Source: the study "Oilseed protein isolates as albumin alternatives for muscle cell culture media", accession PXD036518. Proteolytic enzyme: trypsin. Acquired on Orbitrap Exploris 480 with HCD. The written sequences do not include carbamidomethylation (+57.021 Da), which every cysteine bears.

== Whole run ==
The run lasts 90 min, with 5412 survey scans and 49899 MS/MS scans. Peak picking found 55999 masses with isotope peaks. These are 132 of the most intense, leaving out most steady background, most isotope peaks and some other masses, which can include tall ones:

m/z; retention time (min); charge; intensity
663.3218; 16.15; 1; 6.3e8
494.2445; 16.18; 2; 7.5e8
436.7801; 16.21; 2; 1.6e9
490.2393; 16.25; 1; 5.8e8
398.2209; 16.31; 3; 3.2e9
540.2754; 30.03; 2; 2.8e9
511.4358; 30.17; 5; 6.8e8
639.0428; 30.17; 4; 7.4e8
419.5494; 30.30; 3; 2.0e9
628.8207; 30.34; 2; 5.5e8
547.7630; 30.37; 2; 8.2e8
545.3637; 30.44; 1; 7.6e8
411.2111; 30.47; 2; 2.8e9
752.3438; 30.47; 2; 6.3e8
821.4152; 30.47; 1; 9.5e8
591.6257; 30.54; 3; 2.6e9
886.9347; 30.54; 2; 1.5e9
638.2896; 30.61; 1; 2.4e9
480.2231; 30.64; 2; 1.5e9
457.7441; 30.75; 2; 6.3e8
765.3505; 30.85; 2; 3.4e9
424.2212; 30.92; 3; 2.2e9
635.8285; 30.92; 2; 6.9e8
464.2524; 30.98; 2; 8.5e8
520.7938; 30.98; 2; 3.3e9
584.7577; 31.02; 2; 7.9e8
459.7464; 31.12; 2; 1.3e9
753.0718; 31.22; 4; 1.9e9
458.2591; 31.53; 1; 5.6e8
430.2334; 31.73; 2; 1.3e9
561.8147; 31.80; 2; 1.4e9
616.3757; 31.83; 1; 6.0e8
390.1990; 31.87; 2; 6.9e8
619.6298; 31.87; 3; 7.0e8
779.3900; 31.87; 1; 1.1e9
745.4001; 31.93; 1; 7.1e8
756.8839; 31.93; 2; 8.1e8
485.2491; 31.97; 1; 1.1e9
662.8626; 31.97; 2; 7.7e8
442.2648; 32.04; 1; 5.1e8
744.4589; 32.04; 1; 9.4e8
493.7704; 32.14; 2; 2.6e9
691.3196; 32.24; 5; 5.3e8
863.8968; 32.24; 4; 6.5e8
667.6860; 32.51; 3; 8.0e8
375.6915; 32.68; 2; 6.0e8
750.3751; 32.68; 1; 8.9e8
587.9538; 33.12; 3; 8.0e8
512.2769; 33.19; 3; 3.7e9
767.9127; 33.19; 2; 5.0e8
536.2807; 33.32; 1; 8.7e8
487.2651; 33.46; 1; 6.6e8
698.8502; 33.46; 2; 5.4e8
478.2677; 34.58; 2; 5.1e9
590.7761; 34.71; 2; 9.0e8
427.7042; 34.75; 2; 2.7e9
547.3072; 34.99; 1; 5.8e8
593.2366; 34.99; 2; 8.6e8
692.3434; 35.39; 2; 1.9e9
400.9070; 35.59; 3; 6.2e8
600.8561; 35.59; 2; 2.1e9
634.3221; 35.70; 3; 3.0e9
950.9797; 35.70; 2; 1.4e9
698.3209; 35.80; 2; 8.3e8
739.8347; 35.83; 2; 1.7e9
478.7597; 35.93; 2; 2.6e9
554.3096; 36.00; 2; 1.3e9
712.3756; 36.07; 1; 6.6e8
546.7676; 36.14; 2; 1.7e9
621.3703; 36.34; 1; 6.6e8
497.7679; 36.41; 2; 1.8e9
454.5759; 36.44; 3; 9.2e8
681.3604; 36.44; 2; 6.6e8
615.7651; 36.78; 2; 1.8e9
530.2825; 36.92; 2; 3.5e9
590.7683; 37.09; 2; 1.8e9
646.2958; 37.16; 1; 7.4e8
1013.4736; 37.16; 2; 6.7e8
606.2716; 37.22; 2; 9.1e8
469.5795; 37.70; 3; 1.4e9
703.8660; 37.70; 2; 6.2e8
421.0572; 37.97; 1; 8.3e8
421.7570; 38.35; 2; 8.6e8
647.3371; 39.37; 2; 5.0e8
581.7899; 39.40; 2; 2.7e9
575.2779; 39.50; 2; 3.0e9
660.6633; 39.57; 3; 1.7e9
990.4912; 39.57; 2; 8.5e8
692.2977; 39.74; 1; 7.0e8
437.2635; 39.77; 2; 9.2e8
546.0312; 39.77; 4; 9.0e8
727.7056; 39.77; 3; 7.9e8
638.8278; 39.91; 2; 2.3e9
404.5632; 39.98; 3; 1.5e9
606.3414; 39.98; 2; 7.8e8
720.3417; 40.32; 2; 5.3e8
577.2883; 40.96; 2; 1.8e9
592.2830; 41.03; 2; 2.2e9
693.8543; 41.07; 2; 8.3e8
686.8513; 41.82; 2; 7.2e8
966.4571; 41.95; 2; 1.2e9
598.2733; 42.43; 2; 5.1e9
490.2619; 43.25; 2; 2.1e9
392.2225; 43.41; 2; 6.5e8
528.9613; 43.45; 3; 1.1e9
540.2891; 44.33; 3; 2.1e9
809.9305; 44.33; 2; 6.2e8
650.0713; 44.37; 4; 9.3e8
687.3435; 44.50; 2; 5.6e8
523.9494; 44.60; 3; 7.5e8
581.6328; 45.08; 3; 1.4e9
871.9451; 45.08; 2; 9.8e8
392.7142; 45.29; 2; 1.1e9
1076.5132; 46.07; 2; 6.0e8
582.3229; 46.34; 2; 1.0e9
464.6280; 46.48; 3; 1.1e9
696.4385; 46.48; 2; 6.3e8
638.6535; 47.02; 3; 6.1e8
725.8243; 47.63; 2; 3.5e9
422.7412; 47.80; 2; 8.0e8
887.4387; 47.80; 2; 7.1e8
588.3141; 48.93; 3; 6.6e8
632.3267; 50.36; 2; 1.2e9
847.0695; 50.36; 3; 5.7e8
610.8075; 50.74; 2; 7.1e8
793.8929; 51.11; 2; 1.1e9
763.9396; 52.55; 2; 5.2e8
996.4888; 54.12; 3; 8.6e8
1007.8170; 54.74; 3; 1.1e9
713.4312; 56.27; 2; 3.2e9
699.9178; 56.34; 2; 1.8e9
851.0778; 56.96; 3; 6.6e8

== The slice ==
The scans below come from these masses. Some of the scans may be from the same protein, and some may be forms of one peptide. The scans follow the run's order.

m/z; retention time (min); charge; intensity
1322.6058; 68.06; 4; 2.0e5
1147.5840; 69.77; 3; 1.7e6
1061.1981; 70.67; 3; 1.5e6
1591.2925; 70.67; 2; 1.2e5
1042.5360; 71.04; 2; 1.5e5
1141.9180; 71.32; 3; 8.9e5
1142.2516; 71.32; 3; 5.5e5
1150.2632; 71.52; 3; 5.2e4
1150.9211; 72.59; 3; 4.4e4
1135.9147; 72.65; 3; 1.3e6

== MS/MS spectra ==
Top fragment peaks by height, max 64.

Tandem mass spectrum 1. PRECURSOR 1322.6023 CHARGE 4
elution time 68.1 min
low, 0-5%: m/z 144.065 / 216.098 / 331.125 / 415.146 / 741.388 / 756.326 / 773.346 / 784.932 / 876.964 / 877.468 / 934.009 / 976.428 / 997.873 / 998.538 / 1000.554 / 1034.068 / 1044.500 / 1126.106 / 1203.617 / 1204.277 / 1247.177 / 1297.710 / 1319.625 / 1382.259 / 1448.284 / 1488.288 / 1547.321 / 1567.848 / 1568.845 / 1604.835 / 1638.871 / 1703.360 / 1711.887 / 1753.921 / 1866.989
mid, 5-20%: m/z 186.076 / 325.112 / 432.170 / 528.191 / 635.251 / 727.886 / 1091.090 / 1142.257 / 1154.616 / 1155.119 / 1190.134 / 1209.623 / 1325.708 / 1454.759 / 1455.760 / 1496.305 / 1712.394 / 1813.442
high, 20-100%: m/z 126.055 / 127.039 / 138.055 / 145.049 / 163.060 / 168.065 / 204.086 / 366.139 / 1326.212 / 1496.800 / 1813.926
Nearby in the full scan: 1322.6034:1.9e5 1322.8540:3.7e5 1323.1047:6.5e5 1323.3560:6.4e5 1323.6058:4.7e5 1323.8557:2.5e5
Peak annotations: -
Possible identities: no reliable match

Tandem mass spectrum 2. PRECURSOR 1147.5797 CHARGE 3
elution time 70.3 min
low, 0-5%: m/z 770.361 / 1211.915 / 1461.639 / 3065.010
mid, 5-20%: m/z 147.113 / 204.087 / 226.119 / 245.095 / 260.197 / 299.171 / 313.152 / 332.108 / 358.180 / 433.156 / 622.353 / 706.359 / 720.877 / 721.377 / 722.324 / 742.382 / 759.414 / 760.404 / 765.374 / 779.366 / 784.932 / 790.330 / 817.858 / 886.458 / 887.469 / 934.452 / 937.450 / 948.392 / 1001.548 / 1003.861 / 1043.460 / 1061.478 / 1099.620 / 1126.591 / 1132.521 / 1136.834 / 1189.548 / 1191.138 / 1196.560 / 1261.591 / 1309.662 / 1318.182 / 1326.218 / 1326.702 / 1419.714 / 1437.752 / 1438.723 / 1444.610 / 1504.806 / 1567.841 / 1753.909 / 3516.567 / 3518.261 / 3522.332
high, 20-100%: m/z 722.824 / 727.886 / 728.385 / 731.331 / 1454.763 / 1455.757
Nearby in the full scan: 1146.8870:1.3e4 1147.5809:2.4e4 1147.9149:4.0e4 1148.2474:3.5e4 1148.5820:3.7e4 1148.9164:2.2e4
Peak annotations: [(147.113, "y1"), (260.197, "y2"), (622.353, "y5"), (759.414, "y6"), (887.469, "y7"), (1099.620, "y9"), (1454.763, "y12"), (727.886, "y12^2"), (1567.841, "y13"), (1753.909, "y15"), (1126.591, "y20^2"), (1326.218, "y25^2"), (1504.806, "y28^2"), (332.108, "b3"), (433.156, "b4"), (790.330, "b7"), (948.392, "b9"), (1061.478, "b10"), (1132.521, "b11"), (1189.548, "b12"), (1461.639, "b15"), (742.382, "y6-NH3"), (1437.752, "y12-NH3"), (1043.460, "b10-H2O"), (1444.610, "b15-NH3"), (358.180, "int(PM[+15.9949]I)"), (728.385, "y12^2 isotope"), (1455.757, "y12 isotope")]
Possible identities: {"TN[+0.9840]DTPM[+15.9949]IGTLAGANSLLN[+0.9840]ALPEEVIQHTFNLK": "high", "TN[+0.9840]DTP[+15.9949]MIGTLAGANSLLN[+0.9840]ALPEEVIQHTFNLK": "very low"}
These differ only in where the modification sits.

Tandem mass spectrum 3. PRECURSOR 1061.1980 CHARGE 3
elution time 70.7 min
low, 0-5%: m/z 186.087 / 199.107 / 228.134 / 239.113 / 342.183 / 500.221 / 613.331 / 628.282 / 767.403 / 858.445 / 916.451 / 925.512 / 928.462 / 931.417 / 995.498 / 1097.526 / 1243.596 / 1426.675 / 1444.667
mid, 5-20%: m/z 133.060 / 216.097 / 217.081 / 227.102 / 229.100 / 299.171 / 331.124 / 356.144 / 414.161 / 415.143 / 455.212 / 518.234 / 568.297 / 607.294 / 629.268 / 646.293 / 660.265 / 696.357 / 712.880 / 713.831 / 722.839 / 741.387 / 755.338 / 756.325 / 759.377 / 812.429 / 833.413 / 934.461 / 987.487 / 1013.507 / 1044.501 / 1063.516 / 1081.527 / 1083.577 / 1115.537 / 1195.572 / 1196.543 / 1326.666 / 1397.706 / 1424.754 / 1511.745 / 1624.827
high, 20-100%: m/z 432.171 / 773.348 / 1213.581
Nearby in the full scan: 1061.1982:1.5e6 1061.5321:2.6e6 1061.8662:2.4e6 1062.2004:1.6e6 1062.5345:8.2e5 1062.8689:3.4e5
Peak annotations: [(133.060, "y1"), (518.234, "y4"), (646.293, "y5"), (759.377, "y6"), (858.445, "y7"), (987.487, "y8"), (1213.581, "y10"), (607.294, "y10^2"), (1326.666, "y11"), (1397.706, "y12"), (1511.745, "y13"), (1624.827, "y14"), (216.097, "b2"), (331.124, "b3"), (432.171, "b4"), (660.265, "b6"), (773.348, "b7"), (931.417, "b9"), (1044.501, "b10"), (1115.537, "b11"), (1243.596, "b13"), (1444.667, "b15"), (500.221, "y4-H2O"), (628.282, "y5-H2O"), (629.268, "y5-NH3"), (1195.572, "y10-H2O"), (414.161, "b4-H2O"), (415.143, "b4-NH3"), (755.338, "b7-H2O"), (756.325, "b7-NH3"), (1097.526, "b11-H2O"), (186.087, "int(AN)"), (199.107, "int(TP)"), (217.081, "int(DT)"), (227.102, "int(PE)"), (228.134, "int(LN)"), (229.100, "int(PM)"), (239.113, "int(HT)"), (299.171, "int(LNA)"), (342.183, "int(PMI)"), (356.144, "int(PEE)"), (455.212, "int(PEEV)"), (568.297, "int(PEEVI)"), (696.357, "int(PEEVIQ)")]
Possible identities: {"TNDTPMIGTLAGANSLLNALPEEVIQHTFN": "very high"}

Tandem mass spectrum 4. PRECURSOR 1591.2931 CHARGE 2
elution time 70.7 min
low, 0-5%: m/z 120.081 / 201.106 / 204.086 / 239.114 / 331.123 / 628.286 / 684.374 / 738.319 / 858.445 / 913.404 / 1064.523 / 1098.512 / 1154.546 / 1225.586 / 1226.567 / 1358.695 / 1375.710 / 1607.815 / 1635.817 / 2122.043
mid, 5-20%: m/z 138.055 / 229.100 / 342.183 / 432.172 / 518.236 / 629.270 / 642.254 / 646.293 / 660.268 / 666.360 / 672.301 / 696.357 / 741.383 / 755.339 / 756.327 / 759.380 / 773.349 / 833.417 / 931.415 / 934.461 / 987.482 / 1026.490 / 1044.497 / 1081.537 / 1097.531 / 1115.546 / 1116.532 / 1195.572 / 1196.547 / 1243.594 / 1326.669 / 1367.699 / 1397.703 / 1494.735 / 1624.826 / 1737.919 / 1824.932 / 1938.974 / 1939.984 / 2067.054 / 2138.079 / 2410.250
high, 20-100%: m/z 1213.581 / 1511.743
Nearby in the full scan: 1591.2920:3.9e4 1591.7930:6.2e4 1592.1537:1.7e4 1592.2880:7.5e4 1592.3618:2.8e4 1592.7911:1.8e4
The same neutral mass as scan 3, in a different charge state and at about the same time. The peaks in common include scan 3's y6, y7, y8, y10, y11, y12, y13 and y14.
Peak annotations: [(518.236, "y4"), (646.293, "y5"), (759.380, "y6"), (858.445, "y7"), (987.482, "y8"), (1116.532, "y9"), (1213.581, "y10"), (1326.669, "y11"), (1397.703, "y12"), (1511.743, "y13"), (1624.826, "y14"), (1737.919, "y15"), (1824.932, "y16"), (1938.974, "y17"), (2067.054, "y19"), (2138.079, "y20"), (1375.710, "y26^2"), (331.123, "b3"), (432.172, "b4"), (660.268, "b6"), (773.349, "b7"), (931.415, "b9"), (1044.497, "b10"), (1115.546, "b11"), (1243.594, "b13"), (628.286, "y5-H2O"), (629.270, "y5-NH3"), (1195.572, "y10-H2O"), (1196.547, "y10-NH3"), (1494.735, "y13-NH3"), (1607.815, "y14-NH3"), (642.254, "b6-H2O"), (755.339, "b7-H2O"), (756.327, "b7-NH3"), (913.404, "b9-H2O"), (1026.490, "b10-H2O"), (1097.531, "b11-H2O"), (1098.512, "b11-NH3"), (1154.546, "b12-H2O"), (1225.586, "b13-H2O"), (1226.567, "b13-NH3"), (201.106, "int(PM-CO)"), (229.100, "int(PM)"), (239.114, "int(HT)"), (342.183, "int(PMI)"), (696.357, "int(PEEVIQ)"), (120.081, "immonium F"), (1939.984, "y17 isotope")]
Possible identities: {"TNDTPMIGTLAGANSLLNALPEEVIQHTFN": "very high"}

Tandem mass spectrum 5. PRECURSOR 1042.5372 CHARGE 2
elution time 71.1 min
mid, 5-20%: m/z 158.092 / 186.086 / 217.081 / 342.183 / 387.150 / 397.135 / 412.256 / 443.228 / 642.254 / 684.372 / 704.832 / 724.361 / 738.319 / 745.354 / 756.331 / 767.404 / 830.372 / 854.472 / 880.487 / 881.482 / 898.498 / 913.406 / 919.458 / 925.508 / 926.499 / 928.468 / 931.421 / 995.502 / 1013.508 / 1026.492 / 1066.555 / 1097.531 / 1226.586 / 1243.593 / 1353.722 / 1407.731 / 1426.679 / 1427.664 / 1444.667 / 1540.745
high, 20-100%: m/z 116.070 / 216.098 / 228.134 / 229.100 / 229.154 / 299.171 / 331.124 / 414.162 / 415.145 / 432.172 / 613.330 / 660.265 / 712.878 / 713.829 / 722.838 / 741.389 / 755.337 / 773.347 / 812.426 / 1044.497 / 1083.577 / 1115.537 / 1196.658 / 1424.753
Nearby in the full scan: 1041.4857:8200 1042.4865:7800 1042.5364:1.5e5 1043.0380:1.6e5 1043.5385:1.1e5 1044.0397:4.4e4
Compared with scan 4, the neutral mass is about 1097.51 Da lighter. Shared peaks include scan 4's b3, b4, b6, b7, b9, b10, b11 and b13. Moved by the same mass: that scan's y10 to 116.070 (y1 here), y11 to 229.154 (y2 here).
Peak annotations: [(116.070, "y1"), (229.154, "y2"), (216.098, "b2"), (331.124, "b3"), (432.172, "b4"), (660.265, "b6"), (773.347, "b7"), (830.372, "b8"), (931.421, "b9"), (1044.497, "b10"), (1115.537, "b11"), (1243.593, "b13"), (1444.667, "b15"), (414.162, "b4-H2O"), (415.145, "b4-NH3"), (642.254, "b6-H2O"), (755.337, "b7-H2O"), (913.406, "b9-H2O"), (1026.492, "b10-H2O"), (1097.531, "b11-H2O"), (745.354, "a7"), (158.092, "int(AN-CO)"), (186.086, "int(AN)"), (217.081, "int(DT)"), (228.134, "int(LN)"), (229.100, "int(PM)"), (299.171, "int(LNA)"), (342.183, "int(PMI)"), (412.256, "int(LLNA)"), (443.228, "int(TPMI)")]
Possible identities: {"TNDTPMIGTLAGANSLLNALP": "very high"}

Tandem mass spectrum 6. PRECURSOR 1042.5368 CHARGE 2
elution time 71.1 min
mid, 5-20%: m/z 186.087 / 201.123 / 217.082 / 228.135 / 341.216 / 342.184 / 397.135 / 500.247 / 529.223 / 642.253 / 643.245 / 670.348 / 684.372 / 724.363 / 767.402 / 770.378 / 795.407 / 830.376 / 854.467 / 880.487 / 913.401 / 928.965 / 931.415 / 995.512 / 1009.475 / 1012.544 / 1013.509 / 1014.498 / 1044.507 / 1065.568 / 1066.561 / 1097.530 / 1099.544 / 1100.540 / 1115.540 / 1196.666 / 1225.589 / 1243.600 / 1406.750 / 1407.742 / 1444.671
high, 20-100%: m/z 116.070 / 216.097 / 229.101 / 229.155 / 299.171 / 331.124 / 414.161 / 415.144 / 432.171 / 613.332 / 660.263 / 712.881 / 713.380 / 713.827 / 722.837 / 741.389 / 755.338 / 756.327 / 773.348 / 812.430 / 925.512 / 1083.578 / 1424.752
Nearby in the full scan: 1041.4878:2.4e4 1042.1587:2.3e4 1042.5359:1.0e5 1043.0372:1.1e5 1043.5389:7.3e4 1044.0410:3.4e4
The same precursor as scan 5 and at about the same time. The peaks in common include scan 5's b8, b9, b10, b11, b13, b15, y1 and y2.
Peak annotations: [(116.070, "y1"), (229.155, "y2"), (216.097, "b2"), (331.124, "b3"), (432.171, "b4"), (529.223, "b5"), (660.263, "b6"), (773.348, "b7"), (830.376, "b8"), (931.415, "b9"), (1044.507, "b10"), (1115.540, "b11"), (1243.600, "b13"), (1444.671, "b15"), (414.161, "b4-H2O"), (415.144, "b4-NH3"), (642.253, "b6-H2O"), (755.338, "b7-H2O"), (756.327, "b7-NH3"), (913.401, "b9-H2O"), (1097.530, "b11-H2O"), (1225.589, "b13-H2O"), (186.087, "int(AN)"), (201.123, "int(SL)"), (217.082, "int(DT)"), (228.135, "int(LN)"), (229.101, "int(PM)"), (299.171, "int(LNA)"), (341.216, "int(LLN)"), (342.184, "int(PMI)"), (613.332, "int(PMIGTL)")]
Possible identities: {"TNDTPMIGTLAGANSLLNALP": "very high"}

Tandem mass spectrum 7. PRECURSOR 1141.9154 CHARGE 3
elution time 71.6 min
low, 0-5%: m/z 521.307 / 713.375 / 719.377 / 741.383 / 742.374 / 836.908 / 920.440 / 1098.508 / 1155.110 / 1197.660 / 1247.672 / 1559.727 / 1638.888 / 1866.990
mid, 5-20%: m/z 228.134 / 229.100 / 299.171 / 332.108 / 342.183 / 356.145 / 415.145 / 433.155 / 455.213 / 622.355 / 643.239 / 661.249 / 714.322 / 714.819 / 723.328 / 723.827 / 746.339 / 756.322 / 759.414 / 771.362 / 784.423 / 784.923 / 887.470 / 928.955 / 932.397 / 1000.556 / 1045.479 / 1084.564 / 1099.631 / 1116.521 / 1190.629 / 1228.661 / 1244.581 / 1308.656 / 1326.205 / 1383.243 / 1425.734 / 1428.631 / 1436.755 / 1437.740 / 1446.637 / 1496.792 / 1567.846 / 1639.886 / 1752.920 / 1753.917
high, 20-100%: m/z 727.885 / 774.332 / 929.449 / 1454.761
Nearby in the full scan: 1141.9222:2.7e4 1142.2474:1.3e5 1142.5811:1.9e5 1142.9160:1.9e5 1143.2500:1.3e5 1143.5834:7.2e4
Compared with scan 2, this peptide measures about 16.99 Da lighter. The peaks in common include that scan's b4, y5, y6, y7, y9, y12, y12^2 and y13.
Peak annotations: [(521.307, "y4"), (622.355, "y5"), (759.414, "y6"), (887.470, "y7"), (1000.556, "y8"), (1099.631, "y9"), (1228.661, "y10"), (1454.761, "y12"), (727.885, "y12^2"), (1567.846, "y13"), (784.423, "y13^2"), (1638.888, "y14"), (1752.920, "y15"), (332.108, "b3"), (433.155, "b4"), (661.249, "b6"), (774.332, "b7"), (932.397, "b9"), (1045.479, "b10"), (1116.521, "b11"), (1244.581, "b13"), (1436.755, "y12-H2O"), (1437.740, "y12-NH3"), (719.377, "y12-NH3^2"), (415.145, "b4-H2O"), (643.239, "b6-H2O"), (756.322, "b7-H2O"), (1098.508, "b11-H2O"), (1428.631, "b15-NH3"), (746.339, "a7"), (228.134, "int(LN)"), (229.100, "int(PM)"), (299.171, "int(LNA)"), (342.183, "int(PMI)"), (356.145, "int(PEE)"), (455.213, "int(PEEV)"), (784.923, "y13^2 isotope"), (1639.886, "y14 isotope"), (1753.917, "y15 isotope")]
Possible identities: {"TN[+0.9840]DTPMIGTLAGANSLLNALPEEVIQHTFNLK": "high"}

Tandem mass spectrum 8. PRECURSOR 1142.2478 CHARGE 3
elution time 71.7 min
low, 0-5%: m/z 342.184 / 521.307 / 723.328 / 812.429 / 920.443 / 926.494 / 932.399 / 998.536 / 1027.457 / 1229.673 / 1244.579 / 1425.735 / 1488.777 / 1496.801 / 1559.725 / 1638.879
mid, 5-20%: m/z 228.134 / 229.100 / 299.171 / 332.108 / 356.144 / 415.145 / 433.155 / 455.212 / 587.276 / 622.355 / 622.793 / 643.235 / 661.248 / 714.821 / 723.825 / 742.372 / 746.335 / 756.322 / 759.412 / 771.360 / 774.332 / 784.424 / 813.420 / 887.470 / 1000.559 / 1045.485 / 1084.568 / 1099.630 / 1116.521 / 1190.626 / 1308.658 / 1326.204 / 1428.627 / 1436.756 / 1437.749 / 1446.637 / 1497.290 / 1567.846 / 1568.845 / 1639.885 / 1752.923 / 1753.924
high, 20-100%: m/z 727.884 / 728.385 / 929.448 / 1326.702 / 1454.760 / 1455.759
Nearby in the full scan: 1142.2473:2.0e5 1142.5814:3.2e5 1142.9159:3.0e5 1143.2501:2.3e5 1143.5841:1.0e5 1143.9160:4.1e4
Compared with scan 7, this peptide measures about 1.00 Da heavier. The peaks in common include scan 7's y8, y9, y12, y12^2, y13, y13^2, y14 and y15.
Peak annotations: [(521.307, "y4"), (622.355, "y5"), (759.412, "y6"), (887.470, "y7"), (1000.559, "y8"), (1099.630, "y9"), (1454.760, "y12"), (727.884, "y12^2"), (1567.846, "y13"), (784.424, "y13^2"), (1638.879, "y14"), (1752.923, "y15"), (1190.626, "y22^2"), (1326.204, "y25^2"), (1496.801, "y28^2"), (332.108, "b3"), (433.155, "b4"), (661.248, "b6"), (774.332, "b7"), (932.399, "b9"), (1045.485, "b10"), (1116.521, "b11"), (1244.579, "b13"), (1446.637, "b15"), (1559.725, "b16"), (1436.756, "y12-H2O"), (415.145, "b4-H2O"), (643.235, "b6-H2O"), (756.322, "b7-H2O"), (1428.627, "b15-H2O"), (746.335, "a7"), (228.134, "int(LN)"), (229.100, "int(PM)"), (299.171, "int(LNA)"), (342.184, "int(PMI)"), (356.144, "int(PEE)"), (455.212, "int(PEEV)"), (728.385, "y12^2 isotope"), (1326.702, "y25^2 isotope"), (1437.749, "y12-H2O isotope"), (1455.759, "y12 isotope"), (1568.845, "y13 isotope"), (1639.885, "y14 isotope"), (1753.924, "y15 isotope")]
Possible identities: {"TN[+0.9840]DTPMIGTLAGAN[+0.9840]SLLNALPEEVIQHTFNLK": "high"}

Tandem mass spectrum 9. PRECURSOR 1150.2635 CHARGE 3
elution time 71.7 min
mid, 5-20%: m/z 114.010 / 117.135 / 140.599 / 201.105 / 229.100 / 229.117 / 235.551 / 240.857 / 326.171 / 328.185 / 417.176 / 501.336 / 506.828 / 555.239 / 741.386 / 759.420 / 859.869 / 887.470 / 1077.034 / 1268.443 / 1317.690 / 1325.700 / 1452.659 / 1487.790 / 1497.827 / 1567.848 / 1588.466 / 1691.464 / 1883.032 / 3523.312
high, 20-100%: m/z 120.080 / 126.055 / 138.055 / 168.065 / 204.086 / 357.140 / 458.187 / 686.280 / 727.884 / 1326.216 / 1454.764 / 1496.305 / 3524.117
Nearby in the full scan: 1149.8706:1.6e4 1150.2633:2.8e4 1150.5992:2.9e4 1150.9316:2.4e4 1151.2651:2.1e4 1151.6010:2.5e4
Peak annotations: [(759.420, "y6"), (887.470, "y7"), (1454.764, "y12"), (727.884, "y12^2"), (1567.848, "y13"), (1325.700, "y25^2"), (1496.305, "y28^2"), (357.140, "b3"), (458.187, "b4"), (555.239, "b5"), (686.280, "b6"), (1487.790, "y28-NH3^2"), (201.105, "int(PM-CO)"), (229.100, "int(PM)"), (229.117, "int(EV)"), (120.080, "immonium F")]
Possible identities: {"[+26.0157]-TNDTPMIGTLAGANSLLNALPEEVIQHTFNLK": "low"}

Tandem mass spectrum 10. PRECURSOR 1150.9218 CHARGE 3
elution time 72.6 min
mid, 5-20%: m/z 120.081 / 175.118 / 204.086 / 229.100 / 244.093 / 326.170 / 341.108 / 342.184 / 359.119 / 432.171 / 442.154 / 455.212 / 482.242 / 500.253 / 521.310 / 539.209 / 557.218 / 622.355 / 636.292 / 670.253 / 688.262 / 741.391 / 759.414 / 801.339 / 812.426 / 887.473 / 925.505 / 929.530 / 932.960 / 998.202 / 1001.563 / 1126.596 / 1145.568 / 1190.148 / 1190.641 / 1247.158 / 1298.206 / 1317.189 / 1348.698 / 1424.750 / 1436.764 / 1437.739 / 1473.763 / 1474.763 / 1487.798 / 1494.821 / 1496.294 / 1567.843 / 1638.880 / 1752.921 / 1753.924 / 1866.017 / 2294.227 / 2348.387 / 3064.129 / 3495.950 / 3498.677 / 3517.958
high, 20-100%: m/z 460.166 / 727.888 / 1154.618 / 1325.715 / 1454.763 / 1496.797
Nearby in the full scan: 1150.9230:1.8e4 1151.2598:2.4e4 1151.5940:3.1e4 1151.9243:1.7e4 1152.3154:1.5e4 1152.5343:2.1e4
Against scan 8, this peptide measures about 26.02 Da heavier. The peaks in common include scan 8's y5, y6, y7, y12, y12^2, y13, y14 and y15.
Peak annotations: [(521.310, "y4"), (622.355, "y5"), (759.414, "y6"), (887.473, "y7"), (1454.763, "y12"), (727.888, "y12^2"), (1567.843, "y13"), (1638.880, "y14"), (1752.921, "y15"), (1866.017, "y16"), (1154.618, "y21^2"), (1190.148, "y22^2"), (1325.715, "y25^2"), (1496.294, "y28^2"), (244.093, "b2"), (359.119, "b3"), (460.166, "b4"), (557.218, "b5"), (688.262, "b6"), (801.339, "b7"), (1436.764, "y12-H2O"), (1437.739, "y12-NH3"), (1317.189, "y25-NH3^2"), (1487.798, "y28-NH3^2"), (341.108, "b3-H2O"), (442.154, "b4-H2O"), (539.209, "b5-H2O"), (670.253, "b6-H2O"), (432.171, "a4"), (229.100, "int(PM)"), (342.184, "int(PMI)"), (455.212, "int(PEEV)"), (500.253, "int(PMIGT)"), (120.081, "immonium F"), (1190.641, "y22^2 isotope"), (1496.797, "y28^2 isotope"), (1753.924, "y15 isotope")]
Possible identities: {"[+27.9949]-TNDTPMIGTLAGANSLLNALPEEVIQHTFNLK": "high"}

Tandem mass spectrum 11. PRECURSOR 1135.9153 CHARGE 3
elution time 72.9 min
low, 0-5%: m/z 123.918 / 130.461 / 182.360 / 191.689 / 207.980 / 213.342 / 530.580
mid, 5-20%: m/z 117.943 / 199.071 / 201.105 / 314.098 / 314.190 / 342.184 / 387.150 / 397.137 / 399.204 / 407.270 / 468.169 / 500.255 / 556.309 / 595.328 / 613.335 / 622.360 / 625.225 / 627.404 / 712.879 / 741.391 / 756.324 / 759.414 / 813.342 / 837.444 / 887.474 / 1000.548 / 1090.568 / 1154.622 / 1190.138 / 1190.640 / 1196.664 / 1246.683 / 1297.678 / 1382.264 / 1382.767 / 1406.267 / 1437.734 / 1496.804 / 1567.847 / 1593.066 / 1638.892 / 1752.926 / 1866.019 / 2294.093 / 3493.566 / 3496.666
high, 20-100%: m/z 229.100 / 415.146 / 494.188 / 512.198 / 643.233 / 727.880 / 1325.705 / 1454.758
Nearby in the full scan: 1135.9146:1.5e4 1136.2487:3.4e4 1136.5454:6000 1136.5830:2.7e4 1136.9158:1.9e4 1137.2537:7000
Compared with scan 7, this peptide measures about 18.00 Da lighter. Shared peaks include scan 7's y6, y7, y8, y12, y12^2, y13, y14 and y15. Moved by the same mass: scan 7's b4 to 415.146, b6 to 643.233, b7 to 756.324.
Peak annotations: [(622.360, "y5"), (759.414, "y6"), (887.474, "y7"), (1000.548, "y8"), (1454.758, "y12"), (727.880, "y12^2"), (1567.847, "y13"), (1638.892, "y14"), (1752.926, "y15"), (1866.019, "y16"), (1090.568, "y19^2"), (1154.622, "y21^2"), (1190.138, "y22^2"), (1246.683, "y23^2"), (1325.705, "y25^2"), (1382.264, "y26^2"), (199.071, "b2"), (314.098, "b3"), (415.146, "b4"), (512.198, "b5"), (643.233, "b6"), (756.324, "b7"), (813.342, "b8"), (741.391, "y6-H2O"), (1437.734, "y12-NH3"), (397.137, "b4-H2O"), (494.188, "b5-H2O"), (625.225, "b6-H2O"), (387.150, "a4"), (201.105, "int(PM-CO)"), (229.100, "int(PM)"), (342.184, "int(PMI)"), (399.204, "int(PMIG)"), (500.255, "int(PMIGT)"), (613.335, "int(PMIGTL)"), (1190.640, "y22^2 isotope"), (1382.767, "y26^2 isotope")]
Possible identities: {"TN[-17.0265]DTPMIGTLAGANSLLNALPEEVIQHTFNLK": "moderate"}

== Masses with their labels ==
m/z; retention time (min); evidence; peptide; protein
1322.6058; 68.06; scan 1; not assigned; -
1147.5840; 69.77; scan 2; TN[+0.9840]DTPM[+15.9949]IGTLAGANSLLN[+0.9840]ALPEEVIQHTFNLK (site uncertain); GY1
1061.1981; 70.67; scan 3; TNDTPMIGTLAGANSLLNALPEEVIQHTFN; GY1
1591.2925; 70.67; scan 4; TNDTPMIGTLAGANSLLNALPEEVIQHTFN; GY1
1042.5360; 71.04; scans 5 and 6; TNDTPMIGTLAGANSLLNALP; GY1
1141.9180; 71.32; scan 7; TN[+0.9840]DTPMIGTLAGANSLLNALPEEVIQHTFNLK; GY1
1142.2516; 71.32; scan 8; TN[+0.9840]DTPMIGTLAGAN[+0.9840]SLLNALPEEVIQHTFNLK; GY1
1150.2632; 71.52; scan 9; [+26.0157]-TNDTPMIGTLAGANSLLNALPEEVIQHTFNLK (only a guess); GY1, if the peptide is right
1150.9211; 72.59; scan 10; [+27.9949]-TNDTPMIGTLAGANSLLNALPEEVIQHTFNLK; GY1
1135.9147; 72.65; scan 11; TN[-17.0265]DTPMIGTLAGANSLLNALPEEVIQHTFNLK (uncertain); GY1, if the peptide is right

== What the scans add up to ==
- Scans 2, 3, 4, 5, 6, 7, 8 and 10: 3 peptides of Glycinin G1 (GY1, P04776). These scans cover residues 436-467 of its 495 residues. Scans 9 and 11 may belong here too.